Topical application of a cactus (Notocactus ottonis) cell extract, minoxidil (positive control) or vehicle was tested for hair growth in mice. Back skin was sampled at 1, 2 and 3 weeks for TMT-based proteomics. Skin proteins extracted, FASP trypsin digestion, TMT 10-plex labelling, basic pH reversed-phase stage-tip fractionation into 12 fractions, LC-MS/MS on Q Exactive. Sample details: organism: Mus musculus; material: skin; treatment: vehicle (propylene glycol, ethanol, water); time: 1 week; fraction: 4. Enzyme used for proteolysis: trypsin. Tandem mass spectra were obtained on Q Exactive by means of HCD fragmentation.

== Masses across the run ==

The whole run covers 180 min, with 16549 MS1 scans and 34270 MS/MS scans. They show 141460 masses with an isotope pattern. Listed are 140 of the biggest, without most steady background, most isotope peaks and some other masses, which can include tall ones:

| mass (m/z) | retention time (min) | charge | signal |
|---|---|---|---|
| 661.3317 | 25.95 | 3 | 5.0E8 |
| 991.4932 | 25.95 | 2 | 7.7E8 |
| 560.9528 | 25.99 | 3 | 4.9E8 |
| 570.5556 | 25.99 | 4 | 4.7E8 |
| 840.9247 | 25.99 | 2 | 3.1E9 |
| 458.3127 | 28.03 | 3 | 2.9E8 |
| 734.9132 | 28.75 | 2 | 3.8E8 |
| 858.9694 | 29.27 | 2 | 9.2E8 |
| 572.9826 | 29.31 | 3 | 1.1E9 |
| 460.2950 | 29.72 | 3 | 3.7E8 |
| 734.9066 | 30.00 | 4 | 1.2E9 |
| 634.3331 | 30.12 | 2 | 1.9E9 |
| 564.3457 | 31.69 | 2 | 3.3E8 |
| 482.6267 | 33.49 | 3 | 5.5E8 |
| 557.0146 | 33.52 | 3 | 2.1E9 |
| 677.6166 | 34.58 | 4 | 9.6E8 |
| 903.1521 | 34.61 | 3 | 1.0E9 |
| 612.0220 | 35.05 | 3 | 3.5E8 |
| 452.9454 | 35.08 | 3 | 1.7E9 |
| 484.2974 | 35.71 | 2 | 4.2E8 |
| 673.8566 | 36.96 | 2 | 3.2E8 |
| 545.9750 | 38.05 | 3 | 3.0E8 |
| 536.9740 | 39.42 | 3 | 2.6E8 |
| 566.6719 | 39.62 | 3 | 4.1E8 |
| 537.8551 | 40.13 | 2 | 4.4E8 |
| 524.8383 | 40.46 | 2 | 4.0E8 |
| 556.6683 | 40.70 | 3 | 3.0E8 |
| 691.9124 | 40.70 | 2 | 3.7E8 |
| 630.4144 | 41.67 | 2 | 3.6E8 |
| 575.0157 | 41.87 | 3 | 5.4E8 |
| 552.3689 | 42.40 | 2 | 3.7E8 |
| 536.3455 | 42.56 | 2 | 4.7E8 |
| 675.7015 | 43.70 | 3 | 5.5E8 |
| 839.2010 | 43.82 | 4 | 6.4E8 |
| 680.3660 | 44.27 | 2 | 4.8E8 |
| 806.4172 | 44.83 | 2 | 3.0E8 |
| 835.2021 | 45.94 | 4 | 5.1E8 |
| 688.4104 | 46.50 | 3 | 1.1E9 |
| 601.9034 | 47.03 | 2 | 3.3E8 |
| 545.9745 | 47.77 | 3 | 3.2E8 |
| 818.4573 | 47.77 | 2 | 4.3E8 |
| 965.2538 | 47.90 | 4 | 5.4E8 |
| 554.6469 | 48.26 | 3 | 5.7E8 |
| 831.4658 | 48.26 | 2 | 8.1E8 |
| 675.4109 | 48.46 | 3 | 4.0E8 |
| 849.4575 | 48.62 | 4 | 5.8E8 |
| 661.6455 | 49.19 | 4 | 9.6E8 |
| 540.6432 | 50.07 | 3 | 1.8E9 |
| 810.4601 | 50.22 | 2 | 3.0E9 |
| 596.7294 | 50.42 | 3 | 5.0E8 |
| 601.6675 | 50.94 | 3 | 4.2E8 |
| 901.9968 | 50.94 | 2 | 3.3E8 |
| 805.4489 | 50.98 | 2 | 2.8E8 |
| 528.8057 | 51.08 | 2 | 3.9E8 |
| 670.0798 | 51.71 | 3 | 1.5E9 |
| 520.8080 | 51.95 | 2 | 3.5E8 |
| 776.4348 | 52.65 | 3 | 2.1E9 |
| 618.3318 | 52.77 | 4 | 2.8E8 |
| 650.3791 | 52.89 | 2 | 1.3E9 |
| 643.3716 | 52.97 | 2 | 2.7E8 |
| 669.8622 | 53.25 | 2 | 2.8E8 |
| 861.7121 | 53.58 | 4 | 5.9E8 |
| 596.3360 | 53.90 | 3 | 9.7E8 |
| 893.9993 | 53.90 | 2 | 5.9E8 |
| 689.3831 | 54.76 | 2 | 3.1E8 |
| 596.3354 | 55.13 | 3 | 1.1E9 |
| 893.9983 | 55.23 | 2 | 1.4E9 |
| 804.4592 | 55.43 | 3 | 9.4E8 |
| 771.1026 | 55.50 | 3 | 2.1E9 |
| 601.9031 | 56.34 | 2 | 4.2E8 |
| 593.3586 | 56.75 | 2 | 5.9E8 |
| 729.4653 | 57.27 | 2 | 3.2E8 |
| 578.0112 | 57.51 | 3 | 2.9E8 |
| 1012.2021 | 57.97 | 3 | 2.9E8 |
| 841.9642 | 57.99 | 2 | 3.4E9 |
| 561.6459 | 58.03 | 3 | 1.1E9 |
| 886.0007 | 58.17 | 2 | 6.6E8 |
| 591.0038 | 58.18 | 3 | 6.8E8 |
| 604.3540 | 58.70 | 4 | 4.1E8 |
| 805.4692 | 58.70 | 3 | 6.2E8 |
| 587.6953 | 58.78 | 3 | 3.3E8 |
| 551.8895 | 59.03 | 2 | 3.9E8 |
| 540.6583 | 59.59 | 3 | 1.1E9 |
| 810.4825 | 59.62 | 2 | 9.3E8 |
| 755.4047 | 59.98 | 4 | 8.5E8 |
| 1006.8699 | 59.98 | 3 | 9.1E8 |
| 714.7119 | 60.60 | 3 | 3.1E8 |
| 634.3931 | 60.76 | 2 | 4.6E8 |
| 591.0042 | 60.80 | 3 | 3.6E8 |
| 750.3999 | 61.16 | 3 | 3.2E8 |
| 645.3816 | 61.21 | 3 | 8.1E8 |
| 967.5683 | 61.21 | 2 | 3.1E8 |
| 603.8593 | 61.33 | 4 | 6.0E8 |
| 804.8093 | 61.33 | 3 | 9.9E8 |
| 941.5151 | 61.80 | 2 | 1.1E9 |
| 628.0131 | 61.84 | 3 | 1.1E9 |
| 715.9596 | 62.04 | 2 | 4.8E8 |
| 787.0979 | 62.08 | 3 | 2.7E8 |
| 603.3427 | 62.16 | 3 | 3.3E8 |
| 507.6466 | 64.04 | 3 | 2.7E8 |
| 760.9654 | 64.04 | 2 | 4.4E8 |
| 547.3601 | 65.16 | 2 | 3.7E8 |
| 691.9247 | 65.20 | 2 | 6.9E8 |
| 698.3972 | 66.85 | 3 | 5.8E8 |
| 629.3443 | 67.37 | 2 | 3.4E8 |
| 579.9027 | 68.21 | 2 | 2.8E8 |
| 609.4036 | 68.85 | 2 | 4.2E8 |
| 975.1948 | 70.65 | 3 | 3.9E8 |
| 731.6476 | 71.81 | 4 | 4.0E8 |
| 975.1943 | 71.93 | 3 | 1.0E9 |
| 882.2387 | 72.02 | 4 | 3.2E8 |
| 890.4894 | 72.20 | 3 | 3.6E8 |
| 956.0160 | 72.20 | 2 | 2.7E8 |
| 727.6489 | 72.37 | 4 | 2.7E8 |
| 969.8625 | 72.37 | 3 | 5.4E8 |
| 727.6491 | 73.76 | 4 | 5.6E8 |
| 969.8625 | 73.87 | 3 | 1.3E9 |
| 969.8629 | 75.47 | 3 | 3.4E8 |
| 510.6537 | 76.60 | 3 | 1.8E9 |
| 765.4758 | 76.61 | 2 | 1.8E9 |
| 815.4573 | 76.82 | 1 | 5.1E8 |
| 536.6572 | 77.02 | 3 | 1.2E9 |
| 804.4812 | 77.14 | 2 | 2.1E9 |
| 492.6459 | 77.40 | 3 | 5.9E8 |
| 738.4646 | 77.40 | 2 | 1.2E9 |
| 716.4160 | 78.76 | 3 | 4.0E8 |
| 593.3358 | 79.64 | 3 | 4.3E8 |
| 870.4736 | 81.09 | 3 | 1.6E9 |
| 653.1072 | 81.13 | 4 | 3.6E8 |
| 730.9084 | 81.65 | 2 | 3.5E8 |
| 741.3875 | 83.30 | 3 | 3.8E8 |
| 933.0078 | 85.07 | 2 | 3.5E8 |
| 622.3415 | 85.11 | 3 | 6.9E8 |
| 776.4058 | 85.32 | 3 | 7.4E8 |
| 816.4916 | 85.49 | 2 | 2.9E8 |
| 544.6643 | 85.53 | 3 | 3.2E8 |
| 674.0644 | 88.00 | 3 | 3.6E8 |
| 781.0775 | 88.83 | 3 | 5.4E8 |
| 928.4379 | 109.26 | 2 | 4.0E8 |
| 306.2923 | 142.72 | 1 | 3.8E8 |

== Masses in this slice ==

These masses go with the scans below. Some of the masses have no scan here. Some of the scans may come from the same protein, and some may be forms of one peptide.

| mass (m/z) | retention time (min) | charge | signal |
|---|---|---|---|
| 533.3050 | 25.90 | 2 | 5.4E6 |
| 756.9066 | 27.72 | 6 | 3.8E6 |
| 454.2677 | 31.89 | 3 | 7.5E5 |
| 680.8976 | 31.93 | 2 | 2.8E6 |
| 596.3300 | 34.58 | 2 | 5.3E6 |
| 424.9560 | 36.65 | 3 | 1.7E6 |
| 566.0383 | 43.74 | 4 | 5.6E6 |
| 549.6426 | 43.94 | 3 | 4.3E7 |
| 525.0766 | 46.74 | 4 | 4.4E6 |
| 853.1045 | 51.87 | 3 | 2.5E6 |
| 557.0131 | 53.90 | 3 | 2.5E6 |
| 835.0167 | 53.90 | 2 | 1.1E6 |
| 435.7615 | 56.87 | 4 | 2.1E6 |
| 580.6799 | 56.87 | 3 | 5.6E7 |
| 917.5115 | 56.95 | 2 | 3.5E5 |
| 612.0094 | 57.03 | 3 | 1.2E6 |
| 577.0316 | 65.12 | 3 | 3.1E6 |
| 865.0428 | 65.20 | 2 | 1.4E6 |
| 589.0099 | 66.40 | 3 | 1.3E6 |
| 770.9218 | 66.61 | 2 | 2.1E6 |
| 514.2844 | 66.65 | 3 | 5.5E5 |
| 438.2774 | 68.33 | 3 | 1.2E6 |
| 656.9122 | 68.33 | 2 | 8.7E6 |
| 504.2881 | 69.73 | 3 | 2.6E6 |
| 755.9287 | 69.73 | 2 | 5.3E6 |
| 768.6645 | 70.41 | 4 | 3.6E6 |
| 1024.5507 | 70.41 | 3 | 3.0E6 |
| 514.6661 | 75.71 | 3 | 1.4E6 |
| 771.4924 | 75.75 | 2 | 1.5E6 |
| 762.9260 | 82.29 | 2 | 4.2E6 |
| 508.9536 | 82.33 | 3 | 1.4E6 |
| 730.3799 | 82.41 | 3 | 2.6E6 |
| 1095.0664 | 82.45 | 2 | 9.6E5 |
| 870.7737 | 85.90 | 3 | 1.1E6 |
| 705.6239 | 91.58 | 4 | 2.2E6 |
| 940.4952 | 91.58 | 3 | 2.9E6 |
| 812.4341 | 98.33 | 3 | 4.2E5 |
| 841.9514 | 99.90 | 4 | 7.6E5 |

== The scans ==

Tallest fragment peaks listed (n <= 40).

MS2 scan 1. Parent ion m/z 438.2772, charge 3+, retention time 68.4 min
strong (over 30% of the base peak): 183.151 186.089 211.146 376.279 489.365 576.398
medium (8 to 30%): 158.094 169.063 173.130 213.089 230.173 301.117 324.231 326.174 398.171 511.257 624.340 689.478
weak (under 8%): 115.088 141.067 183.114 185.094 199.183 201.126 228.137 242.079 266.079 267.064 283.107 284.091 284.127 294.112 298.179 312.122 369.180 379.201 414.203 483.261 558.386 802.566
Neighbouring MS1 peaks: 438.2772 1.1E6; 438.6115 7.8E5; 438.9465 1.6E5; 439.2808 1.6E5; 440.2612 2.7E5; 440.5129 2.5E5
Labelled peaks: {"376.279": "y1+ +K(tmt)", "489.365": "y2+ +L", "576.398": "y3+ +S", "689.478": "y4+ +I", "802.566": "y5+ +L", "186.089": "b2+ +NA", "301.117": "b3+ +D", "398.171": "b4+ +P", "511.257": "b5+ +I", "624.340": "b6+ +L", "558.386": "y3-H2O+", "169.063": "b2-NH3+", "283.107": "b3-H2O+", "284.091": "b3-NH3+", "158.094": "a2+", "483.261": "a5+", "173.130": "int. IS-CO", "183.114": "int. IS-H2O", "183.151": "int. PI-CO", "185.094": "int. DP-CO", "201.126": "int. IS", "211.146": "int. PI", "213.089": "int. DP", "284.127": "int. ADP", "324.231": "int. PIL", "326.174": "int. DPI", "230.173": "whole tag"}
Rank 1: NADPILISLK(tmt)
Match confidence: confident, 99%
Source protein: Coronin-1C (Coro1c, Q9WUM4, Mus musculus)

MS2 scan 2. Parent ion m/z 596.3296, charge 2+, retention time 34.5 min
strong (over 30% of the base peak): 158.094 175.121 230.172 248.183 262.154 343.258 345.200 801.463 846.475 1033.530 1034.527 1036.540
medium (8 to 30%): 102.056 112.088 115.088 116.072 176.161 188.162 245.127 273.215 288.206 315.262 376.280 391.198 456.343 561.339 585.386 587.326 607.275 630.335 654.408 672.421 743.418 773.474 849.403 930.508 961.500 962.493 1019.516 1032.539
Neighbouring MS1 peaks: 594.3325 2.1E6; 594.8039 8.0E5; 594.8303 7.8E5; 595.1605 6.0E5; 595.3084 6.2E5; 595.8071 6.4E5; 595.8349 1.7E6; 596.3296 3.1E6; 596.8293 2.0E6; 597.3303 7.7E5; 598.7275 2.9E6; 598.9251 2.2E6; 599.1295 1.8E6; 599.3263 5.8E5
Labelled peaks: {"175.121": "y1+ +R", "262.154": "y2+ +S", "391.198": "y3+ +E", "607.275": "y5+ +SE", "849.403": "y7+ +LE", "343.258": "b1+ +(tmt)-L", "456.343": "b2+ +L", "585.386": "b3+ +E", "672.421": "b4+ +S", "801.463": "b5+ +E", "930.508": "b6+ +E", "158.094": "y1-NH3+", "245.127": "y2-NH3+", "654.408": "b4-H2O+", "315.262": "a1+", "773.474": "a5+", "587.326": "precursor-H2O++", "102.056": "immonium E", "112.088": "immonium R-NH3", "230.172": "whole tag"}
Rank 1: (tmt)-LLESEESR
Match confidence: confident, 99%
Source protein: Keratin, type II cytoskeletal 79 (Krt79, Q8VED5, Mus musculus) (or a close relative)

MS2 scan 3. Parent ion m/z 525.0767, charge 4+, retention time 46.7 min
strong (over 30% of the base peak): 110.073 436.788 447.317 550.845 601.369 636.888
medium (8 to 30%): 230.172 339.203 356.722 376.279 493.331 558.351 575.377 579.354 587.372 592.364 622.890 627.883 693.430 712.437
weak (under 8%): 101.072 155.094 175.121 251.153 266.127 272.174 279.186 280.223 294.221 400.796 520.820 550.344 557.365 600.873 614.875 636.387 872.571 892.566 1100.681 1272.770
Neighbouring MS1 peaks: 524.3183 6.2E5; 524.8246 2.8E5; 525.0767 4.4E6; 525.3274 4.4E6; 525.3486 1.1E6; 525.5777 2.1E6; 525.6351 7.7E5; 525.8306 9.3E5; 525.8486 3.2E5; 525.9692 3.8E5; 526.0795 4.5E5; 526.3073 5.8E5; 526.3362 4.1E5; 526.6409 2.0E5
Labelled peaks: {"376.279": "y1+ +K(tmt)", "447.317": "y2+ +A", "575.377": "y3+ +Q", "712.437": "y4+ +H", "356.722": "y4++", "294.221": "b1++ +(tmt)-K(tmt)", "872.571": "b4+ +LGD", "436.788": "b4++", "493.331": "b5++ +L", "1100.681": "b6+ +D", "550.845": "b6++", "601.369": "b7++ +T", "1272.770": "b8+ +A", "636.888": "b8++", "693.430": "b9++ +L", "557.365": "y3-H2O+", "558.351": "y3-NH3+", "592.364": "b7-H2O++", "627.883": "b8-H2O++", "520.820": "precursor-NH3++++", "251.153": "int. LH", "266.127": "int. HQ", "101.072": "immonium Q", "110.073": "immonium H", "230.172": "whole tag"}
Rank 1: (tmt)-K(tmt)LGDLDTALHQAK(tmt)
Match confidence: confident, 99%
Source protein: Keratin, type II cytoskeletal 79 (Krt79, Q8VED5, Mus musculus) (or a close relative)

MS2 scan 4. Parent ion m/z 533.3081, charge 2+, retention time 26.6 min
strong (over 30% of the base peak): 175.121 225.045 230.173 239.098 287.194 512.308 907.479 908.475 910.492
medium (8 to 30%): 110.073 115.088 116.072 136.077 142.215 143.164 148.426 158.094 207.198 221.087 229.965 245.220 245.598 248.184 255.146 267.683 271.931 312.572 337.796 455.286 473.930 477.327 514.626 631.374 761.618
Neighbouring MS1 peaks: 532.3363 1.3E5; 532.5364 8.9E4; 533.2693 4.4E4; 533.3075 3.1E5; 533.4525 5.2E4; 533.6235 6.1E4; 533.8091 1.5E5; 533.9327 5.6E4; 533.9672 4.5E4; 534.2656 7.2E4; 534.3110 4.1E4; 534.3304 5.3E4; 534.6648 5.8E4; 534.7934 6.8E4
Labelled peaks: nothing assigned
Rank 1: none found

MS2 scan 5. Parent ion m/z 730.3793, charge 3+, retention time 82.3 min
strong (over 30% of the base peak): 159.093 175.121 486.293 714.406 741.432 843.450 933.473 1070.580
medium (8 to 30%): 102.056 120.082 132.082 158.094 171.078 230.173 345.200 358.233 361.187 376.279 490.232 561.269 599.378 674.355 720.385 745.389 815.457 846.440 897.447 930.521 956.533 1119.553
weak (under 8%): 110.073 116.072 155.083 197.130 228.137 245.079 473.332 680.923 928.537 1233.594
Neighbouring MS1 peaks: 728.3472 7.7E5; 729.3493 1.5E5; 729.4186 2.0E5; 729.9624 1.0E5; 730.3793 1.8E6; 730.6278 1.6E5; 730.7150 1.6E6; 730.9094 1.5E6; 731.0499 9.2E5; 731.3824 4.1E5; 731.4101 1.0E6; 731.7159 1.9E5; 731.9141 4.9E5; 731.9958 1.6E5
Labelled peaks: {"175.121": "y1+ +R", "361.187": "y3+ +GE", "490.232": "y4+ +E", "561.269": "y5+ +A", "674.355": "y6+ +L", "745.389": "y7+ +A", "846.440": "y8+ +T", "933.473": "y9+ +S", "1119.553": "y10+ +W", "1233.594": "y11+ +N", "358.233": "b1+ +(tmt)-Q", "486.293": "b2+ +Q", "599.378": "b3+ +L", "714.406": "b4+ +D", "843.450": "b5+ +E", "956.533": "b6+ +L", "1070.580": "b7+ +N", "158.094": "y1-NH3+", "815.457": "a5+", "928.537": "a6+", "228.137": "int. LN", "245.079": "int. DE", "102.056": "immonium E", "159.093": "immonium W", "230.173": "whole tag"}
Rank 1: (tmt)-QQLDELNWSTALAEGER
Match confidence: confident, 99%
Source protein: Isoform 2 of Synemin (Synm, Q70IV5-2, Mus musculus) (or a close relative)

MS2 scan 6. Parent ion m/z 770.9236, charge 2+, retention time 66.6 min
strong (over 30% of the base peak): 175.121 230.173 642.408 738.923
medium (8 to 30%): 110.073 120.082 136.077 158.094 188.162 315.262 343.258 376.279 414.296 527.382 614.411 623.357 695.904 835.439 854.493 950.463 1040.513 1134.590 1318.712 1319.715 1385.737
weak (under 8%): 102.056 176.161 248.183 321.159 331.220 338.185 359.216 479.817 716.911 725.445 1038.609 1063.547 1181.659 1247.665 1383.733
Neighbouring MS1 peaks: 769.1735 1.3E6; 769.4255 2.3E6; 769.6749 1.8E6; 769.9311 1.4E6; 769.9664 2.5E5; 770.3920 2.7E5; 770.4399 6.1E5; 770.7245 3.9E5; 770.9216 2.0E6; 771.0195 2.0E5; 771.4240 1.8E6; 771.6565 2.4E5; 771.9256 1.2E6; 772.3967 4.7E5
Labelled peaks: {"175.121": "y1+ +R", "338.185": "y2+ +Y", "623.357": "y5+ +IAT", "343.258": "b1+ +(tmt)-L", "414.296": "b2+ +A", "527.382": "b3+ +L", "642.408": "b4+ +D", "158.094": "y1-NH3+", "321.159": "y2-NH3+", "835.439": "y7-CH4SO+", "950.463": "y8-CH4SO+", "1063.547": "y9-CH4SO+", "1134.590": "y10-CH4SO+", "725.445": "b5-CH4SO+", "854.493": "b6-CH4SO+", "1038.609": "b8-CH4SO+", "315.262": "a1+", "614.411": "a4+", "738.923": "precursor-CH4SO++", "102.056": "immonium E", "136.077": "immonium Y", "230.173": "whole tag"}
Rank 1: (tmt)-LALDM(ox)EIATYR
Match confidence: confident, 99%
Source protein: Keratin, type II cytoskeletal 79 (Krt79, Q8VED5, Mus musculus) (or a close relative)

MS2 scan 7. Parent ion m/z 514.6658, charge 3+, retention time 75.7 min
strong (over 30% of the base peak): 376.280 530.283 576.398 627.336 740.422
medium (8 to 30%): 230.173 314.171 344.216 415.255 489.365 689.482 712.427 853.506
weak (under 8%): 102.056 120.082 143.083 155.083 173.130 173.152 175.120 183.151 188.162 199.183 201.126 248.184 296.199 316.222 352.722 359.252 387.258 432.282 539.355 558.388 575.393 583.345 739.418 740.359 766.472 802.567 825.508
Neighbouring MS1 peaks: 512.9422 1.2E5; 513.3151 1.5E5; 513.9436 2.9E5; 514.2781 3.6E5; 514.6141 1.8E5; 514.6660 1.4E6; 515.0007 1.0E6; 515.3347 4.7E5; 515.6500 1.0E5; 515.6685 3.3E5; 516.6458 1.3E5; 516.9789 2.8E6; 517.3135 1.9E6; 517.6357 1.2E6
Against scan 1, the neutral mass is about 229.17 Da heavier. Shared peaks include scan 1's y1+, y2+, y3+, y4+ and y5+. Moved by the same mass: scan 1's b2+ to 415.255, b3+ to 530.283, b4+ to 627.336, b5+ to 740.422, b6+ to 853.506.
Labelled peaks: {"376.280": "y1+ +K(tmt)", "489.365": "y2+ +L", "576.398": "y3+ +S", "689.482": "y4+ +I", "802.567": "y5+ +L", "344.216": "b1+ +(tmt)-N", "415.255": "b2+ +A", "530.283": "b3+ +D", "627.336": "b4+ +P", "740.422": "b5+ +I", "853.506": "b6+ +L", "359.252": "y1-NH3+", "558.388": "y3-H2O+", "316.222": "a1+", "387.258": "a2+", "712.427": "a5+", "825.508": "a6+", "173.130": "int. IS-CO", "201.126": "int. IS", "230.173": "whole tag"}
Rank 1: (tmt)-NADPILISLK(tmt)
Match confidence: confident, 99%
Source protein: Coronin-1C (Coro1c, Q9WUM4, Mus musculus)

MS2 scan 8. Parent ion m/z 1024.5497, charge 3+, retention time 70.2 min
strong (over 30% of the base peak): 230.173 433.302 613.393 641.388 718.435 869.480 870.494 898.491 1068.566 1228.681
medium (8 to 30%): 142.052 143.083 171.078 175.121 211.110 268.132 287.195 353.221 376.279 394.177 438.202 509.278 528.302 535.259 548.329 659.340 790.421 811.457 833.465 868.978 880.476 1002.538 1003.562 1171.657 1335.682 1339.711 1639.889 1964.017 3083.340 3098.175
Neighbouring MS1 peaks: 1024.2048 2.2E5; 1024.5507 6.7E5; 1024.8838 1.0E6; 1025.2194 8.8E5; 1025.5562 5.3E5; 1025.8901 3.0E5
Labelled peaks: {"376.279": "y1+ +K(tmt)", "433.302": "y2+ +G", "548.329": "y3+ +D", "718.435": "y5+ +GL", "833.465": "y6+ +D", "1003.562": "y8+ +GL", "1171.657": "y10+ +PA", "1228.681": "y11+ +G", "1639.889": "y15+", "868.978": "y16++ +P", "1002.538": "y19++ +PP(ox)G", "287.195": "b1+ +(tmt)-G", "528.302": "b4+ +PSG", "641.388": "b5+ +L", "811.457": "b7+ +P(ox)G", "898.491": "b8+ +S", "1068.566": "b10+ +P(ox)G", "1335.682": "b13+ +PP(ox)G", "1339.711": "y12-NH3+", "880.476": "b8-H2O+", "613.393": "a5+", "870.494": "a8+", "143.083": "int. P(ox)G-CO", "171.078": "int. P(ox)G", "211.110": "int. PP(ox)", "268.132": "int. P(ox)GP", "438.202": "int. P(ox)GPP(ox)G", "509.278": "int. PP(ox)GIQ", "535.259": "int. P(ox)GPP(ox)GP", "230.173": "whole tag", "869.480": "y16++ iso1"}
Rank 1: (tmt)-GPSGLP(ox)GSP(ox)GPP(ox)GPP(ox)GIQGPAGLDGLDGK(tmt)
Match confidence: leaning, 70%
Source protein: Collagen alpha-1(XVI) chain (Col16a1, Q8BLX7, Mus musculus), if the peptide is right

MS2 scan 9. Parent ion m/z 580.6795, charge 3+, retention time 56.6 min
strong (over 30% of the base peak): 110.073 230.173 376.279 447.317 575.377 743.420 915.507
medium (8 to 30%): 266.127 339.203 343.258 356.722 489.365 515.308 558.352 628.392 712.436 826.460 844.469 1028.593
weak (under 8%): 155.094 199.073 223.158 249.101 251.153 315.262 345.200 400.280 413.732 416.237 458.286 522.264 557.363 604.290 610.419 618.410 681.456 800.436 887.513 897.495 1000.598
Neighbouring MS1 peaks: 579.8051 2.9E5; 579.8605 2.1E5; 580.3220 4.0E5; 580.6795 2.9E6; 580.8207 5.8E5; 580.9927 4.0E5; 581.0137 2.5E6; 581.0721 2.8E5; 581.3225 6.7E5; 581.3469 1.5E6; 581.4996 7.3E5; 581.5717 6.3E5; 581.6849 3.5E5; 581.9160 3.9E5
Relative to scan 3, the neutral mass is about 357.26 Da lighter. Shared peaks include scan 3's y1+, y2+, y3+, y4+ and y4++. Moved by the same mass: that scan's b4+ to 515.308 (b3+ here), b6+ to 743.420 (b5+ here), b8+ to 915.507 (b7+ here).
Labelled peaks: {"376.279": "y1+ +K(tmt)", "447.317": "y2+ +A", "575.377": "y3+ +Q", "712.436": "y4+ +H", "356.722": "y4++", "343.258": "b1+ +(tmt)-L", "400.280": "b2+ +G", "515.308": "b3+ +D", "628.392": "b4+ +L", "743.420": "b5+ +D", "844.469": "b6+ +T", "915.507": "b7+ +A", "1028.593": "b8+ +L", "557.363": "y3-H2O+", "558.352": "y3-NH3+", "826.460": "b6-H2O+", "897.495": "b7-H2O+", "315.262": "a1+", "887.513": "a7+", "1000.598": "a8+", "223.158": "int. LH-CO", "251.153": "int. LH", "266.127": "int. HQ", "110.073": "immonium H", "230.173": "whole tag"}
Rank 1: (tmt)-LGDLDTALHQAK(tmt)
Match confidence: confident, 99%
Source protein: Keratin, type II cytoskeletal 79 (Krt79, Q8VED5, Mus musculus) (or a close relative)

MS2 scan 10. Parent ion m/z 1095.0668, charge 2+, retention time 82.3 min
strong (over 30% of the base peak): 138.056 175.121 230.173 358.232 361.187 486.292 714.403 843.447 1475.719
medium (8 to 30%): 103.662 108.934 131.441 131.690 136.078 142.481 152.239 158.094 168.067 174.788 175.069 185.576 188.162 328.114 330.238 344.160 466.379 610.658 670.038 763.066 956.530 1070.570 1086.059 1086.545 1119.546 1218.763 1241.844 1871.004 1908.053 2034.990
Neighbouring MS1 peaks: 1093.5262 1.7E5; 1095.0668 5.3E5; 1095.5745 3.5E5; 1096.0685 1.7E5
Same neutral mass as scan 5, at another charge and at about the same time. The peaks in common include that scan's b2+, b4+, b5+, b6+, b7+, y1+, y3+ and y10+.
Labelled peaks: {"175.121": "y1+ +R", "361.187": "y3+ +GE", "1119.546": "y10+", "1475.719": "y13+ +ELN", "358.232": "b1+ +(tmt)-Q", "486.292": "b2+ +Q", "714.403": "b4+ +LD", "843.447": "b5+ +E", "956.530": "b6+ +L", "1070.570": "b7+ +N", "158.094": "y1-NH3+", "344.160": "y3-NH3+", "330.238": "a1+", "1086.059": "precursor-H2O++", "1086.545": "precursor-NH3++", "230.173": "whole tag"}
Rank 1: (tmt)-QQLDELNWSTALAEGER
Match confidence: confident, 99%
Source protein: Isoform 2 of Synemin (Synm, Q70IV5-2, Mus musculus) (or a close relative)

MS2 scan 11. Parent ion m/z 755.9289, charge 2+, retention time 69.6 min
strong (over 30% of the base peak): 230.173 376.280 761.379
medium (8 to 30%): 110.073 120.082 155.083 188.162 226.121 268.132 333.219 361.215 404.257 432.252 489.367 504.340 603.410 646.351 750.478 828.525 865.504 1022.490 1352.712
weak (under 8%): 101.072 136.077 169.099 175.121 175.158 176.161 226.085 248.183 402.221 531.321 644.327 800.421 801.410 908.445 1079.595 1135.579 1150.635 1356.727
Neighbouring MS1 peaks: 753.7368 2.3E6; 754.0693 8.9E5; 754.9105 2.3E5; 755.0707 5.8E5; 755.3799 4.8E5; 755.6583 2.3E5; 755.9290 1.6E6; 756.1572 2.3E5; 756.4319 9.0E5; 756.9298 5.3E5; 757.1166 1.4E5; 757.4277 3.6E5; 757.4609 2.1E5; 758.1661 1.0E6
Labelled peaks: {"376.280": "y1+ +K(tmt)", "489.367": "y2+ +L", "603.410": "y3+ +N", "750.478": "y4+ +F", "865.504": "y5+ +D", "1079.595": "y7+ +VD", "1150.635": "y8+ +A", "361.215": "b1+ +(tmt)-M", "432.252": "b2+ +A", "531.321": "b3+ +V", "646.351": "b4+ +D", "761.379": "b5+ +D", "908.445": "b6+ +F", "1022.490": "b7+ +N", "1135.579": "b8+ +L", "333.219": "a1+", "404.257": "a2+", "120.082": "immonium F", "230.173": "whole tag"}
Rank 1: (tmt)-MAVDDFNLK(tmt)
Match confidence: confident, 99%
Source protein: Keratin, type I cytoskeletal 23 (Krt23, Q99PS0, Mus musculus) (or a close relative)

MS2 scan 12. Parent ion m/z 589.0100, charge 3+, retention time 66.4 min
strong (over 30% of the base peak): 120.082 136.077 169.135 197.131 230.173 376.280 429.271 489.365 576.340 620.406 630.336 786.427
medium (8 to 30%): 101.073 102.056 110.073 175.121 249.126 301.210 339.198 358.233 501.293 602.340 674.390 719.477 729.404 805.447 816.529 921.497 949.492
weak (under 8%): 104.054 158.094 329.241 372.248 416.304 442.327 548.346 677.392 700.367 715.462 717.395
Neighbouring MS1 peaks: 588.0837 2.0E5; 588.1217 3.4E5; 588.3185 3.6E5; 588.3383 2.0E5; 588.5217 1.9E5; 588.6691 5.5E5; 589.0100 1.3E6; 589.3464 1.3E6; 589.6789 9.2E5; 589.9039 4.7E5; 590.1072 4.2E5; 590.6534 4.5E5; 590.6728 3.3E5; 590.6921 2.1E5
Labelled peaks: {"376.280": "y1+ +K(tmt)", "489.365": "y2+ +I", "620.406": "y3+ +M", "719.477": "y4+ +V", "816.529": "y5+ +P", "301.210": "b1+ +(tmt)-A", "372.248": "b2+ +A", "501.293": "b3+ +E", "630.336": "b4+ +E", "729.404": "b5+ +V", "786.427": "b6+ +G", "949.492": "b7+ +Y", "602.340": "a4+", "921.497": "a7+", "169.135": "int. PV-CO", "197.131": "int. PV", "102.056": "immonium E", "104.054": "immonium M", "136.077": "immonium Y", "230.173": "whole tag"}
Rank 1: (tmt)-AAEEVGYPVMIK(tmt)
Match confidence: confident, 99%
Source protein: Acetyl-CoA carboxylase 1 (Acaca, Q5SWU9, Mus musculus)

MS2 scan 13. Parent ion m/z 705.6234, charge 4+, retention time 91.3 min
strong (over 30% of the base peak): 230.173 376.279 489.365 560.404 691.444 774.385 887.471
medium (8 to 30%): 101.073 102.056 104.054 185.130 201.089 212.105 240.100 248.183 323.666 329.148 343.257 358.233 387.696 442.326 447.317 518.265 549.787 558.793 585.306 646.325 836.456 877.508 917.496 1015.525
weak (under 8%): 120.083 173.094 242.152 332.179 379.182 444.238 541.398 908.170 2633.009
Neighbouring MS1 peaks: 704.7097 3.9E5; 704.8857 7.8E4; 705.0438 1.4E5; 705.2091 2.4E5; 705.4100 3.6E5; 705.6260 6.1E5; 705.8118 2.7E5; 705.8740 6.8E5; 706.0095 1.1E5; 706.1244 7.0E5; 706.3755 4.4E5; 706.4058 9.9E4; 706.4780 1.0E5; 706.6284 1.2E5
Labelled peaks: {"376.279": "y1+ +K(tmt)", "489.365": "y2+ +L", "560.404": "y3+ +A", "691.444": "y4+ +M", "877.508": "y6+ +GE", "358.233": "b1+ +(tmt)-Q", "518.265": "b2+ +C(cam)", "646.325": "b3+ +Q", "774.385": "b4+ +Q", "887.471": "b5+ +L", "1015.525": "b6+ +Q", "173.094": "int. TA", "185.130": "int. AI", "201.089": "int. AE", "242.152": "int. QL", "329.148": "int. AEQ", "101.073": "immonium Q", "102.056": "immonium E", "104.054": "immonium M", "230.173": "whole tag"}
Rank 1: (tmt)-QC(cam)QQLQTAIAEAEQNGEMALK(tmt)
Match confidence: confident, 99%
Source protein: Keratin, type II cytoskeletal 79 (Krt79, Q8VED5, Mus musculus) (or a close relative)

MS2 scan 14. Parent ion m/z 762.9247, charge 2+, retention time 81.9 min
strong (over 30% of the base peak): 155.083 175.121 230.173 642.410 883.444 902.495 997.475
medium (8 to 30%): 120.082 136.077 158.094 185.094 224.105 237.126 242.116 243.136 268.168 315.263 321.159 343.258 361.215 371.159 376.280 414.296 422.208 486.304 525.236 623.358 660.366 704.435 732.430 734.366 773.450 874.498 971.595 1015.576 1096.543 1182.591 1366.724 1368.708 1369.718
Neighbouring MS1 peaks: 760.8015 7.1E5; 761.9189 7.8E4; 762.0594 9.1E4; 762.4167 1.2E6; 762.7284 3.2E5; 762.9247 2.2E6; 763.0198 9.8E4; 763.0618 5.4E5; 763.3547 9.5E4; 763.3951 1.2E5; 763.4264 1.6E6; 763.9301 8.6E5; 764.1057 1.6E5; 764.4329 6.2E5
Relative to scan 6, this peptide measures about 16.00 Da lighter. Recurring here: that scan's b1+, b2+, b4+, y1+ and y5+.
Labelled peaks: {"175.121": "y1+ +R", "623.358": "y5+", "883.444": "y7+ +ME", "1182.591": "y10+ +ALD", "343.258": "b1+ +(tmt)-L", "414.296": "b2+ +A", "642.410": "b4+ +LD", "773.450": "b5+ +M", "902.495": "b6+ +E", "1015.576": "b7+ +I", "158.094": "y1-NH3+", "321.159": "y2-NH3+", "422.208": "y3-NH3+", "315.263": "a1+", "874.498": "a6+", "243.136": "int. EI", "136.077": "immonium Y", "230.173": "whole tag"}
Rank 1: (tmt)-LALDMEIATYR
Match confidence: confident, 99%
Source protein: Keratin, type II cytoskeletal 79 (Krt79, Q8VED5, Mus musculus) (or a close relative)

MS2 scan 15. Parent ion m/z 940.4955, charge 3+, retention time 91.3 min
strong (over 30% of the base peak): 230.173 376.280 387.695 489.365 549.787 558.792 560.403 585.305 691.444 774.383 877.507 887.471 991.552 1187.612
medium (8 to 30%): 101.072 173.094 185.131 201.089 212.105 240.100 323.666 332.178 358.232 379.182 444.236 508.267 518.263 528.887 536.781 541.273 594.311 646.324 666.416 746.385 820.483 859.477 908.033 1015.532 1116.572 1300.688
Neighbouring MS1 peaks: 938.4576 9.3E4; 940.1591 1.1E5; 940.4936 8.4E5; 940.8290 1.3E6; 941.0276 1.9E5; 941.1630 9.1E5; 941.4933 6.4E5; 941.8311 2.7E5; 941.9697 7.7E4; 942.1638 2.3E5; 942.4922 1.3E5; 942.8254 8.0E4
Same neutral mass as scan 13, at another charge and at about the same time. The peaks in common include scan 13's b4+, b5+, b6+, y1+, y2+, y3+, y4+ and y6+.
Labelled peaks: {"376.280": "y1+ +K(tmt)", "489.365": "y2+ +L", "560.403": "y3+ +A", "691.444": "y4+ +M", "820.483": "y5+ +E", "877.507": "y6+ +G", "991.552": "y7+ +N", "358.232": "b1+ +(tmt)-Q", "518.263": "b2+ +C(cam)", "646.324": "b3+ +Q", "774.383": "b4+ +Q", "887.471": "b5+ +L", "1015.532": "b6+ +Q", "1116.572": "b7+ +T", "1187.612": "b8+ +A", "1300.688": "b9+ +I", "746.385": "a4+", "859.477": "a5+", "173.094": "int. TA", "185.131": "int. AI", "201.089": "int. AE", "101.072": "immonium Q", "230.173": "whole tag"}
Rank 1: (tmt)-QC(cam)QQLQTAIAEAEQNGEMALK(tmt)
Match confidence: confident, 99%
Source protein: Keratin, type II cytoskeletal 79 (Krt79, Q8VED5, Mus musculus) (or a close relative)

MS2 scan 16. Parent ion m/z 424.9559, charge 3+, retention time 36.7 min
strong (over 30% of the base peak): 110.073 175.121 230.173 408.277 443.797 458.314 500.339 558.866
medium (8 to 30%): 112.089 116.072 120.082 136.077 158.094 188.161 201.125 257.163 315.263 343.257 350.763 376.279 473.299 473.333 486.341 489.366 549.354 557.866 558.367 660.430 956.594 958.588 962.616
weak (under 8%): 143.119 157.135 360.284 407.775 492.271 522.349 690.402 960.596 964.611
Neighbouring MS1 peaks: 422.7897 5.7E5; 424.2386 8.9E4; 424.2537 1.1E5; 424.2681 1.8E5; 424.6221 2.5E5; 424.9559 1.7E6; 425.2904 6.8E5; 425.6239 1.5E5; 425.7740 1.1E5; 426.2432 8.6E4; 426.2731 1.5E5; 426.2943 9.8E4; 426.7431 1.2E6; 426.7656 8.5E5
Labelled peaks: {"175.121": "y1+ +R", "458.314": "y4+ +ALV", "343.257": "b1+ +(tmt)-L", "350.763": "b2++ +K(tmt)", "408.277": "b3++ +D", "443.797": "b4++ +A", "500.339": "b5++ +L", "158.094": "y1-NH3+", "257.163": "y2-NH3+", "315.263": "a1+", "473.299": "int. K(tmt)D", "112.089": "immonium R-NH3", "230.173": "whole tag"}
Rank 1: (tmt)-LK(tmt)DALVR
Match confidence: confident, 99%
Source protein: Dynactin subunit 1 (Dctn1, O08788, Mus musculus)

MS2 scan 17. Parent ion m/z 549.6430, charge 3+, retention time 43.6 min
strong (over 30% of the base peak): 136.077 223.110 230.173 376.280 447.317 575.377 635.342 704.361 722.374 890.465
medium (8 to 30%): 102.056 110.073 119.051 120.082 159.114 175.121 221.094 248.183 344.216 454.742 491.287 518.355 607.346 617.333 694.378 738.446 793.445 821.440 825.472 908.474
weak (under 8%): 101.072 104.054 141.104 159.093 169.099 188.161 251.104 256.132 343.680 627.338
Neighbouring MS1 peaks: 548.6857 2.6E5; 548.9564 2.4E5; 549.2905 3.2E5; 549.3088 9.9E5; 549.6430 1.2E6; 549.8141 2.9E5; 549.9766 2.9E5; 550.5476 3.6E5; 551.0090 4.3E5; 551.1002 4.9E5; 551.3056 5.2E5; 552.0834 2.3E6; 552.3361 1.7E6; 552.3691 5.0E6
Labelled peaks: {"376.280": "y1+ +K(tmt)", "447.317": "y2+ +A", "518.355": "y3+ +A", "575.377": "y4+ +G", "738.446": "y5+ +Y", "825.472": "y6+ +S", "344.216": "b2+ +(tmt)-GG", "491.287": "b3+ +F", "635.342": "b5+ +GS", "722.374": "b6+ +S", "821.440": "b7+ +V", "908.474": "b8+ +S", "617.333": "b5-H2O+", "704.361": "b6-H2O+", "890.465": "b8-H2O+", "607.346": "a5+", "694.378": "a6+", "793.445": "a7+", "221.094": "int. YG", "223.110": "int. SY-CO", "251.104": "int. SY", "120.082": "immonium F", "136.077": "immonium Y", "230.173": "whole tag"}
Rank 1: (tmt)-GGFGSSVSYGAAK(tmt) selected as M+1
Match confidence: confident, 99%
Source protein: Keratin, type II cytoskeletal 79 (Krt79, Q8VED5, Mus musculus) (or a close relative)

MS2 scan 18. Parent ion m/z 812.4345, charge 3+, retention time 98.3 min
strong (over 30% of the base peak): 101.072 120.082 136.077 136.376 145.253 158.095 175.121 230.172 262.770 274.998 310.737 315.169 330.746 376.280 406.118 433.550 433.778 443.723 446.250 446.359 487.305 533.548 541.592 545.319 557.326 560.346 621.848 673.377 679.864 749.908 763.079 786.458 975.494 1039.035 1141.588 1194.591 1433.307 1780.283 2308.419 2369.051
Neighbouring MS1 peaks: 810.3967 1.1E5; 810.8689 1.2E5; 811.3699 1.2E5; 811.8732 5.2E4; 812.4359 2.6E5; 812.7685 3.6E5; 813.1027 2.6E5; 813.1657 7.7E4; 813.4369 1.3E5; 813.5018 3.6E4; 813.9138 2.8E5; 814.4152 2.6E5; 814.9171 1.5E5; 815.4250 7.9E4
Labelled peaks: {"175.121": "y1+ +R", "487.305": "y4+ +QAL", "557.326": "y9++", "621.848": "y10++ +E", "446.250": "b2+ +(tmt)-ES", "545.319": "b3+ +V", "673.377": "b4+ +Q", "786.458": "b5+ +L", "1039.035": "b15++", "158.095": "y1-NH3+", "315.169": "int. SVQ", "101.072": "immonium Q", "136.077": "immonium Y", "230.172": "whole tag"}
Rank 1: (tmt)-ESVQLYEDEVRELEQALR
Match confidence: confident, 99%
Source protein: Isoform 2 of Synemin (Synm, Q70IV5-2, Mus musculus) (or a close relative)

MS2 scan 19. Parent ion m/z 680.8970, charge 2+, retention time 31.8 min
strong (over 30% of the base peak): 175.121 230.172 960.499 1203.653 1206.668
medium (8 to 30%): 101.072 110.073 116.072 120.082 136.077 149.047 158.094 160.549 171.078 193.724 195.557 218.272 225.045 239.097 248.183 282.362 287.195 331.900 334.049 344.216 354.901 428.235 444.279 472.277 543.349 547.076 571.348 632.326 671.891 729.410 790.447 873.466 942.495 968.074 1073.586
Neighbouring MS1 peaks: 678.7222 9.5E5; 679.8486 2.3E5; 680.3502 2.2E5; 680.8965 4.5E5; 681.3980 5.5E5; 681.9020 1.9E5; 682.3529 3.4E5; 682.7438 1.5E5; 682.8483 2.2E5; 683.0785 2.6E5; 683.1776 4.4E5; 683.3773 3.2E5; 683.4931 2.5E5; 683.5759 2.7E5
Labelled peaks: {"175.121": "y1+ +R", "790.447": "y8+", "287.195": "b1+ +(tmt)-G", "344.216": "b2+ +G", "472.277": "b3+ +Q", "571.348": "b4+ +V", "873.466": "b8+", "960.499": "b9+ +S", "1073.586": "b10+ +I", "158.094": "y1-NH3+", "942.495": "b9-H2O+", "444.279": "a3+", "543.349": "a4+", "671.891": "precursor-H2O++", "101.072": "immonium Q", "230.172": "whole tag"}
Rank 1: (tmt)-GGQVSGGTSILR
Match confidence: confident, 99%
Source protein: Keratin, type II cytoskeletal 79 (Krt79, Q8VED5, Mus musculus) (or a close relative)

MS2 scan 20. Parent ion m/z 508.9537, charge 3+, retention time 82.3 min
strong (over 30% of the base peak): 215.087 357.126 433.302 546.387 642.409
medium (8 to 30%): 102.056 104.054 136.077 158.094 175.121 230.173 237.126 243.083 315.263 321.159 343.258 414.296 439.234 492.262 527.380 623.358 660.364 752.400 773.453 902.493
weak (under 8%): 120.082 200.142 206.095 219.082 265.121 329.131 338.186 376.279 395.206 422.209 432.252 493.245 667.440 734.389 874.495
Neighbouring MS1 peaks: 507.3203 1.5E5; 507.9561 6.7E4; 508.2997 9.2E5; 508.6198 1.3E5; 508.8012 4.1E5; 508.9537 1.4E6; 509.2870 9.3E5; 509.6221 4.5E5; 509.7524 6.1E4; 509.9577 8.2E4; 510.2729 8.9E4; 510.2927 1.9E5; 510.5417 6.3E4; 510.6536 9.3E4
The same neutral mass as scan 14, at another charge and at about the same time. Recurring here: that scan's b1+, b2+, b4+, b5+, b6+, y1+ and y5+.
Labelled peaks: {"175.121": "y1+ +R", "338.186": "y2+ +Y", "439.234": "y3+ +T", "623.358": "y5+ +IA", "752.400": "y6+ +E", "343.258": "b1+ +(tmt)-L", "414.296": "b2+ +A", "527.380": "b3+ +L", "642.409": "b4+ +D", "773.453": "b5+ +M", "902.493": "b6+ +E", "158.094": "y1-NH3+", "321.159": "y2-NH3+", "422.209": "y3-NH3+", "492.262": "y4-H2O+", "493.245": "y4-NH3+", "734.389": "y6-H2O+", "315.263": "a1+", "874.495": "a6+", "237.126": "int. TY-CO", "265.121": "int. TY", "102.056": "immonium E", "104.054": "immonium M", "136.077": "immonium Y", "230.173": "whole tag"}
Rank 1: (tmt)-LALDMEIATYR
Match confidence: confident, 99%
Source protein: Keratin, type II cytoskeletal 79 (Krt79, Q8VED5, Mus musculus) (or a close relative)

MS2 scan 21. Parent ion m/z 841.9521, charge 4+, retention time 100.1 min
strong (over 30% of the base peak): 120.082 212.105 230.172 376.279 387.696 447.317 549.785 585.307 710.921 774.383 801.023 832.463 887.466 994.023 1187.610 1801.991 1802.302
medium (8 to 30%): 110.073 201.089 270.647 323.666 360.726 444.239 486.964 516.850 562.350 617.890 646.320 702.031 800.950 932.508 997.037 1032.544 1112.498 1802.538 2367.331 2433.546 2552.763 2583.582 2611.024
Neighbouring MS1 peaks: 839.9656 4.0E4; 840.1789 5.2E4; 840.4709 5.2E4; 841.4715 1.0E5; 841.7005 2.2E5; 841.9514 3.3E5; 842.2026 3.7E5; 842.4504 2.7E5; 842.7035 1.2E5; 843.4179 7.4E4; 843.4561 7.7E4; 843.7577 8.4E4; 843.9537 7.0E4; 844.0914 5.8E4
Labelled peaks: {"376.279": "y1+ +K(tmt)", "447.317": "y2+ +A", "562.350": "y3+ +D", "516.850": "y5++ +LK(tmt)", "617.890": "y7++ +MA", "710.921": "y9++ +GE", "832.463": "y11++ +QN(deam)", "932.508": "y13++ +AE", "997.037": "y14++ +E", "1032.544": "y15++ +A", "646.320": "b3+ +(tmt)-QC(cam)Q", "774.383": "b4+ +Q", "887.466": "b5+ +L", "1187.610": "b8+ +QTA", "230.172": "whole tag"}
Rank 1: (tmt)-QC(cam)QQLQTAIAEAEQN(deam)GEMALK(tmt)DAK(tmt) selected as M+1
Match confidence: fairly confident, 90%
Source protein: Keratin, type II cytoskeletal 79 (Krt79, Q8VED5, Mus musculus) (or a close relative)

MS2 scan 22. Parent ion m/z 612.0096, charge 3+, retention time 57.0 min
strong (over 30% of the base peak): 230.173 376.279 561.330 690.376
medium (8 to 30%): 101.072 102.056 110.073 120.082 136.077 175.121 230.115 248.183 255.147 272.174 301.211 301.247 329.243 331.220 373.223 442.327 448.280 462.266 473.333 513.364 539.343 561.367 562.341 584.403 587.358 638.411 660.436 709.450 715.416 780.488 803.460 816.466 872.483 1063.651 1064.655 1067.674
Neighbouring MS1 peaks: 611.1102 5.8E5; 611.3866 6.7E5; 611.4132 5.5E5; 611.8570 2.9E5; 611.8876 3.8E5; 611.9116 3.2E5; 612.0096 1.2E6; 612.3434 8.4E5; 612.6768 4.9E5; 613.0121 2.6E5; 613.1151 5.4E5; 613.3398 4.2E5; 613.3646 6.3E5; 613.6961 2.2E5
Labelled peaks: {"175.121": "y1+ +R", "272.174": "y2+ +P", "373.223": "y3+ +T", "587.358": "y5+ +TL", "715.416": "y6+ +Q", "816.466": "y7+ +T", "331.220": "b1+ +(tmt)-T", "462.266": "b2+ +M", "561.330": "b3+ +V", "690.376": "b4+ +E", "803.460": "b5+ +L", "255.147": "y2-NH3+", "872.483": "b6-H2O+", "101.072": "immonium Q", "102.056": "immonium E", "230.173": "whole tag"}
Rank 1: (tmt)-TMVELSQTQTLTPR
Match confidence: confident, 99%
Source protein: Tetratricopeptide repeat protein 38 (Ttc38, A3KMP2, Mus musculus)
Looks chimeric with: (tmt)-VLAAVYK(tmt) [z=2] - y1+ 376.279, b2+ 442.327, b3+ 513.364, y2+ 539.343, b4+ 584.403, y3+ 638.411, y4+ 709.450, y5+ 780.488

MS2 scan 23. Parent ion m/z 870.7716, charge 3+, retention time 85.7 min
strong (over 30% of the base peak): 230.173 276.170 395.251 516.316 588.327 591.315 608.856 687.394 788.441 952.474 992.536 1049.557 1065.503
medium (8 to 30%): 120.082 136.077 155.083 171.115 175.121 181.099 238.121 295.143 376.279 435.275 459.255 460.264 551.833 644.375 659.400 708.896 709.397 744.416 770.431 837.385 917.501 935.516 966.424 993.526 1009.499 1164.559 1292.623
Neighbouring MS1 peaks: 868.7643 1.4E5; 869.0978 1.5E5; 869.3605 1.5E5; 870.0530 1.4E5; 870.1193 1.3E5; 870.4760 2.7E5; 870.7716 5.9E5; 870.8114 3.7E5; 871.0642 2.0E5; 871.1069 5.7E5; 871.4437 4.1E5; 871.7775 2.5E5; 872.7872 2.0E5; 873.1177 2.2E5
Labelled peaks: {"175.121": "y1+ +R", "276.170": "y2+ +T", "591.315": "y5+ +LSD", "837.385": "y7+ +MD", "966.424": "y8+ +E", "1065.503": "y9+ +V", "1164.559": "y10+ +V", "1292.623": "y11+ +Q", "460.264": "b2+ +(tmt)-TE", "588.327": "b3+ +Q", "687.394": "b4+ +V", "788.441": "b5+ +T", "935.516": "b6+ +F", "992.536": "b7+ +G", "1049.557": "b8+ +G", "770.431": "b5-H2O+", "917.501": "b6-H2O+", "659.400": "a4+", "155.083": "int. GP", "120.082": "immonium F", "230.173": "whole tag"}
Rank 1: (tmt)-TEQVTFGGPTAQVVEMDLSDTR
Match confidence: fairly confident, 90%
Source protein: Isoform 2 of Synemin (Synm, Q70IV5-2, Mus musculus) (or a close relative)

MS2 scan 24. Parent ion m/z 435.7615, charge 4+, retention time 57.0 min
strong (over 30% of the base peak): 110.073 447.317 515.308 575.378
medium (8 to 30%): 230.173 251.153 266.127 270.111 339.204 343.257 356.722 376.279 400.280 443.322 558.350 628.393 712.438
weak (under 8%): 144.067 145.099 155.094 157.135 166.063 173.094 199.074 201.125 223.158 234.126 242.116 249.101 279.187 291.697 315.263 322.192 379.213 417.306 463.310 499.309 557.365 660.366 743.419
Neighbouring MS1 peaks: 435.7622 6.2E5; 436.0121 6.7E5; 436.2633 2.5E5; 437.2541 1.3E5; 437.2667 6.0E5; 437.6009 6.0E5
The same neutral mass as scan 9, at another charge and at about the same time. The peaks in common include scan 9's b3+, b4+, b5+, y1+, y2+, y3+, y4+ and y4++.
Labelled peaks: {"376.279": "y1+ +K(tmt)", "447.317": "y2+ +A", "575.378": "y3+ +Q", "712.438": "y4+ +H", "356.722": "y4++", "499.309": "y7++ +TAL", "343.257": "b1+ +(tmt)-L", "400.280": "b2+ +G", "515.308": "b3+ +D", "628.393": "b4+ +L", "743.419": "b5+ +D", "557.365": "y3-H2O+", "558.350": "y3-NH3+", "315.263": "a1+", "145.099": "int. TA-CO", "173.094": "int. TA", "223.158": "int. LH-CO", "251.153": "int. LH", "266.127": "int. HQ", "322.192": "int. ALH", "379.213": "int. LHQ", "110.073": "immonium H", "230.173": "whole tag"}
Rank 1: (tmt)-LGDLDTALHQAK(tmt)
Match confidence: confident, 99%
Source protein: Keratin, type II cytoskeletal 79 (Krt79, Q8VED5, Mus musculus) (or a close relative)

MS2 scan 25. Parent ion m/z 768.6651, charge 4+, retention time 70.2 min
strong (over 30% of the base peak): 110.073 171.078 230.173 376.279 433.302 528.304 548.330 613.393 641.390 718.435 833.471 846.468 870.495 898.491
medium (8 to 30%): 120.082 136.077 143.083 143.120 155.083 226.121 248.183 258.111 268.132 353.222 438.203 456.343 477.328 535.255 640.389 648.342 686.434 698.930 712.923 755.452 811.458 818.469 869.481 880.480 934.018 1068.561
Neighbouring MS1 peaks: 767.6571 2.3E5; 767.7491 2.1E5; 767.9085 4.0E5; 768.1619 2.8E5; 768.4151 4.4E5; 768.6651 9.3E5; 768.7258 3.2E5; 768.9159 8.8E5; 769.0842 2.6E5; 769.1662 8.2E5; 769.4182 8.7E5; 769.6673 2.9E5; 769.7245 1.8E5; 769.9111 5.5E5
Labelled peaks: {"376.279": "y1+ +K(tmt)", "433.302": "y2+ +G", "548.330": "y3+ +D", "718.435": "y5+ +GL", "833.471": "y6+ +D", "528.304": "b4+", "641.390": "b5+ +L", "811.458": "b7+ +P(ox)G", "898.491": "b8+ +S", "1068.561": "b10+ +P(ox)G", "880.480": "b8-H2O+", "613.393": "a5+", "870.495": "a8+", "143.083": "int. P(ox)G-CO", "155.083": "int. GP", "171.078": "int. P(ox)G", "226.121": "int. GPA", "258.111": "int. P(ox)GS", "268.132": "int. P(ox)GP", "438.203": "int. P(ox)GPP(ox)G", "535.255": "int. P(ox)GPP(ox)GP", "230.173": "whole tag"}
Rank 1: (tmt)-GPSGLP(ox)GSP(ox)GPP(ox)GPP(ox)GIQGPAGLDGLDGK(tmt)
Match confidence: doubtful, 25%
Source protein: Collagen alpha-1(XVI) chain (Col16a1, Q8BLX7, Mus musculus), if the peptide is right

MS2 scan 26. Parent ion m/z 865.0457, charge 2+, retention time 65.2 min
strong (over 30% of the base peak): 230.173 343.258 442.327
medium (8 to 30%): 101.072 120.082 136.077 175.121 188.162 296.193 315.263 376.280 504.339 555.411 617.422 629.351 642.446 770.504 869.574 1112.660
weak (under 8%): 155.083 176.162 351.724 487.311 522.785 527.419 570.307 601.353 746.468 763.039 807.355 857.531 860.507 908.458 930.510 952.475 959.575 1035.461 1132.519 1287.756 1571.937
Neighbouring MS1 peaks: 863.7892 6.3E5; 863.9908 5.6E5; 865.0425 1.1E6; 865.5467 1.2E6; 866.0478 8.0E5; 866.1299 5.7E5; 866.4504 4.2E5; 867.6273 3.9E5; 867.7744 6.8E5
Labelled peaks: {"376.280": "y1+ +K(tmt)", "504.339": "y2+ +Q", "617.422": "y3+ +I", "746.468": "y4+ +E", "860.507": "y5+ +N", "959.575": "y6+ +V", "1287.756": "y9+ +LSQ", "343.258": "b1+ +(tmt)-I", "442.327": "b2+ +V", "555.411": "b3+ +L", "642.446": "b4+ +S", "770.504": "b5+ +Q", "869.574": "b6+ +V", "1112.660": "b8+ +NE", "487.311": "y2-NH3+", "315.263": "a1+", "527.419": "a3+", "101.072": "immonium Q", "230.173": "whole tag"}
Rank 1: (tmt)-IVLSQVNEIQK(tmt)
Match confidence: confident, 99%
Source protein: Keratin, type I cytoskeletal 23 (Krt23, Q99PS0, Mus musculus) (or a close relative)

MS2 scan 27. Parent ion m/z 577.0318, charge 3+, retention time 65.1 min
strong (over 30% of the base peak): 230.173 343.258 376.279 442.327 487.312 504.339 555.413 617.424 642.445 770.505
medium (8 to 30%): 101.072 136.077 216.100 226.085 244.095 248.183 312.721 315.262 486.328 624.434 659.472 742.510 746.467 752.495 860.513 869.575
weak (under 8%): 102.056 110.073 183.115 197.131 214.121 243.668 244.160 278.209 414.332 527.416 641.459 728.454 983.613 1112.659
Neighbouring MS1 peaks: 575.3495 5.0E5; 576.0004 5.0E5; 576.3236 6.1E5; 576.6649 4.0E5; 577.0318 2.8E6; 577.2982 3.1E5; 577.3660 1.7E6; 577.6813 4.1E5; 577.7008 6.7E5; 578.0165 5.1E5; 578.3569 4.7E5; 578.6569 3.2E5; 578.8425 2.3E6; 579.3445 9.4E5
The same neutral mass as scan 26, at another charge and at about the same time. Shared peaks include scan 26's b5+, b6+, b8+, y1+, y2+, y3+, y4+ and y5+.
Labelled peaks: {"376.279": "y1+ +K(tmt)", "504.339": "y2+ +Q", "617.424": "y3+ +I", "746.467": "y4+ +E", "860.513": "y5+ +N", "343.258": "b1+ +(tmt)-I", "442.327": "b2+ +V", "555.413": "b3+ +L", "642.445": "b4+ +S", "770.505": "b5+ +Q", "869.575": "b6+ +V", "983.613": "b7+ +N", "1112.659": "b8+ +E", "486.328": "y2-H2O+", "487.312": "y2-NH3+", "244.160": "y2-NH3++", "728.454": "y4-H2O+", "624.434": "b4-H2O+", "752.495": "b5-H2O+", "315.262": "a1+", "414.332": "a2+", "527.416": "a3+", "742.510": "a5+", "214.121": "int. VN", "216.100": "int. SQ", "226.085": "int. NE-H2O", "244.095": "int. NE", "101.072": "immonium Q", "102.056": "immonium E", "230.173": "whole tag"}
Rank 1: (tmt)-IVLSQVNEIQK(tmt)
Match confidence: confident, 99%
Source protein: Keratin, type I cytoskeletal 23 (Krt23, Q99PS0, Mus musculus) (or a close relative)

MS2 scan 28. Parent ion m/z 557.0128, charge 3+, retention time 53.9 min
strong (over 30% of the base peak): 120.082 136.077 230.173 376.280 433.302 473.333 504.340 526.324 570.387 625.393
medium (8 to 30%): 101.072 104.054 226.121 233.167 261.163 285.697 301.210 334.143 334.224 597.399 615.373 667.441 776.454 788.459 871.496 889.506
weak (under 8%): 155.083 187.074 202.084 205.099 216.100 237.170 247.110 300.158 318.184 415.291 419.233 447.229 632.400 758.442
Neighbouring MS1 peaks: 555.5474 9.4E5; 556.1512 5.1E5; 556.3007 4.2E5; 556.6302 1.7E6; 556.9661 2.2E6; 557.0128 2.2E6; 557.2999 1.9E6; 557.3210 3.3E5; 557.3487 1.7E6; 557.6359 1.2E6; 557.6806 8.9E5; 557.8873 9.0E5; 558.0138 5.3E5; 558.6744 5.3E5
Labelled peaks: {"376.280": "y1+ +K(tmt)", "473.333": "y2+ +P", "237.170": "y2++", "570.387": "y3+ +P", "285.697": "y3++", "667.441": "y4+ +P", "334.224": "y4++", "301.210": "b1+ +(tmt)-A", "526.324": "b3+ +PQ", "625.393": "b4+ +V", "788.459": "b5+ +Y", "889.506": "b6+ +T", "871.496": "b6-H2O+", "597.399": "a4+", "226.121": "int. PQ", "101.072": "immonium Q", "136.077": "immonium Y", "230.173": "whole tag"}
Rank 1: (tmt)-APQVYTIPPPK(tmt)
Match confidence: confident, 99%
Source protein: Ig gamma-1 chain C region, membrane-bound form (Ighg1, P01869, Mus musculus)

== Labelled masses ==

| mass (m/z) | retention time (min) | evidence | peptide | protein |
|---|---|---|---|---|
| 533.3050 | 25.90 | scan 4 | unknown | - |
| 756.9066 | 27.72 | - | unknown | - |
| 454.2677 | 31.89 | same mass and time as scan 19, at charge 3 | (tmt)-GGQVSGGTSILR | Krt79 (or a close relative) |
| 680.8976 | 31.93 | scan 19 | (tmt)-GGQVSGGTSILR | Krt79 (or a close relative) |
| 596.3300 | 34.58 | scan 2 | (tmt)-LLESEESR | Krt79 (or a close relative) |
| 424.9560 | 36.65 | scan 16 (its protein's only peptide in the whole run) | (tmt)-LK(tmt)DALVR | Dctn1 (rests on one peptide) |
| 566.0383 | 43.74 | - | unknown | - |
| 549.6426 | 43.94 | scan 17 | (tmt)-GGFGSSVSYGAAK(tmt) selected as M+1 | Krt79 (or a close relative) |
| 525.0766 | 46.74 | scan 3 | (tmt)-K(tmt)LGDLDTALHQAK(tmt) | Krt79 (or a close relative) |
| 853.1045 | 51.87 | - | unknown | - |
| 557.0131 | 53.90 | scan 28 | (tmt)-APQVYTIPPPK(tmt) | Ighg1 |
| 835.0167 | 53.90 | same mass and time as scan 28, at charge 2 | (tmt)-APQVYTIPPPK(tmt) | Ighg1 |
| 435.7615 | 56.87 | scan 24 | (tmt)-LGDLDTALHQAK(tmt) | Krt79 (or a close relative) |
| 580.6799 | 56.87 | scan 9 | (tmt)-LGDLDTALHQAK(tmt) | Krt79 (or a close relative) |
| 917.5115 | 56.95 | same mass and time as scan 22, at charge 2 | (tmt)-TMVELSQTQTLTPR | Ttc38 |
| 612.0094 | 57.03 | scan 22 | (tmt)-TMVELSQTQTLTPR | Ttc38 |
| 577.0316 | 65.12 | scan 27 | (tmt)-IVLSQVNEIQK(tmt) | Krt23 (or a close relative) |
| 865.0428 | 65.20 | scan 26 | (tmt)-IVLSQVNEIQK(tmt) | Krt23 (or a close relative) |
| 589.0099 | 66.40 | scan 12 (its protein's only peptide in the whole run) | (tmt)-AAEEVGYPVMIK(tmt) | Acaca (rests on one peptide) |
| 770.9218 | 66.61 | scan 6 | (tmt)-LALDM(ox)EIATYR | Krt79 (or a close relative) |
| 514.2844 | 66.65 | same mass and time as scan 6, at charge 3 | (tmt)-LALDM(ox)EIATYR | Krt79 (or a close relative) |
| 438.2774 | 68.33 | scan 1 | NADPILISLK(tmt) | Coro1c |
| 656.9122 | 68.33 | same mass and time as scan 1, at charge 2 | NADPILISLK(tmt) | Coro1c |
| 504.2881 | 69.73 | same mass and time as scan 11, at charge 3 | (tmt)-MAVDDFNLK(tmt) | Krt23 (or a close relative) |
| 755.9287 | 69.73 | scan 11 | (tmt)-MAVDDFNLK(tmt) | Krt23 (or a close relative) |
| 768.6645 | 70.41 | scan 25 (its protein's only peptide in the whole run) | (tmt)-GPSGLP(ox)GSP(ox)GPP(ox)GPP(ox)GIQGPAGLDGLDGK(tmt) (only a guess) | Col16a1, if the peptide is right (rests on one peptide) |
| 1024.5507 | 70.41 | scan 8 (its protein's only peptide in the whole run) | (tmt)-GPSGLP(ox)GSP(ox)GPP(ox)GPP(ox)GIQGPAGLDGLDGK(tmt) (uncertain) | Col16a1, if the peptide is right (rests on one peptide) |
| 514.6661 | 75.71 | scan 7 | (tmt)-NADPILISLK(tmt) | Coro1c |
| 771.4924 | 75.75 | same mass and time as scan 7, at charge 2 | (tmt)-NADPILISLK(tmt) | Coro1c |
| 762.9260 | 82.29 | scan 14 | (tmt)-LALDMEIATYR | Krt79 (or a close relative) |
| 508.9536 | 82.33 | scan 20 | (tmt)-LALDMEIATYR | Krt79 (or a close relative) |
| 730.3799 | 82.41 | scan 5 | (tmt)-QQLDELNWSTALAEGER | Synm (or a close relative) |
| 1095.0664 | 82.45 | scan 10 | (tmt)-QQLDELNWSTALAEGER | Synm (or a close relative) |
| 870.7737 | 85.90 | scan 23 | (tmt)-TEQVTFGGPTAQVVEMDLSDTR | Synm (or a close relative) |
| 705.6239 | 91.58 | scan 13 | (tmt)-QC(cam)QQLQTAIAEAEQNGEMALK(tmt) | Krt79 (or a close relative) |
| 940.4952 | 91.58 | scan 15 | (tmt)-QC(cam)QQLQTAIAEAEQNGEMALK(tmt) | Krt79 (or a close relative) |
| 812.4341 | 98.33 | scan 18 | (tmt)-ESVQLYEDEVRELEQALR | Synm (or a close relative) |
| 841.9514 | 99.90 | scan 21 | (tmt)-QC(cam)QQLQTAIAEAEQN(deam)GEMALK(tmt)DAK(tmt) selected as M+1 | Krt79 (or a close relative) |

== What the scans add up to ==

- Scans 2, 3, 6, 9, 13, 14, 15, 17, 19, 20, 21 and 24: 8 peptides of Keratin, type II cytoskeletal 79 (Krt79, Q8VED5, Mus musculus). These scans cover residues 378-401, 403-415, 433-443, 445-452 and 495-519 of its 531 residues. 2 of the peptides could also come from a close relative.
- Scans 5, 10, 18 and 23: 3 peptides of Isoform 2 of Synemin (Synm, Q70IV5-2, Mus musculus). These scans cover residues 69-85, 197-214 and 1137-1158 of its 1259 residues. Each could also come from a close relative.
- Scans 11, 26 and 27: 2 peptides of Keratin, type I cytoskeletal 23 (Krt23, Q99PS0, Mus musculus). These scans cover residues 152-160 and 410-420 of its 422 residues.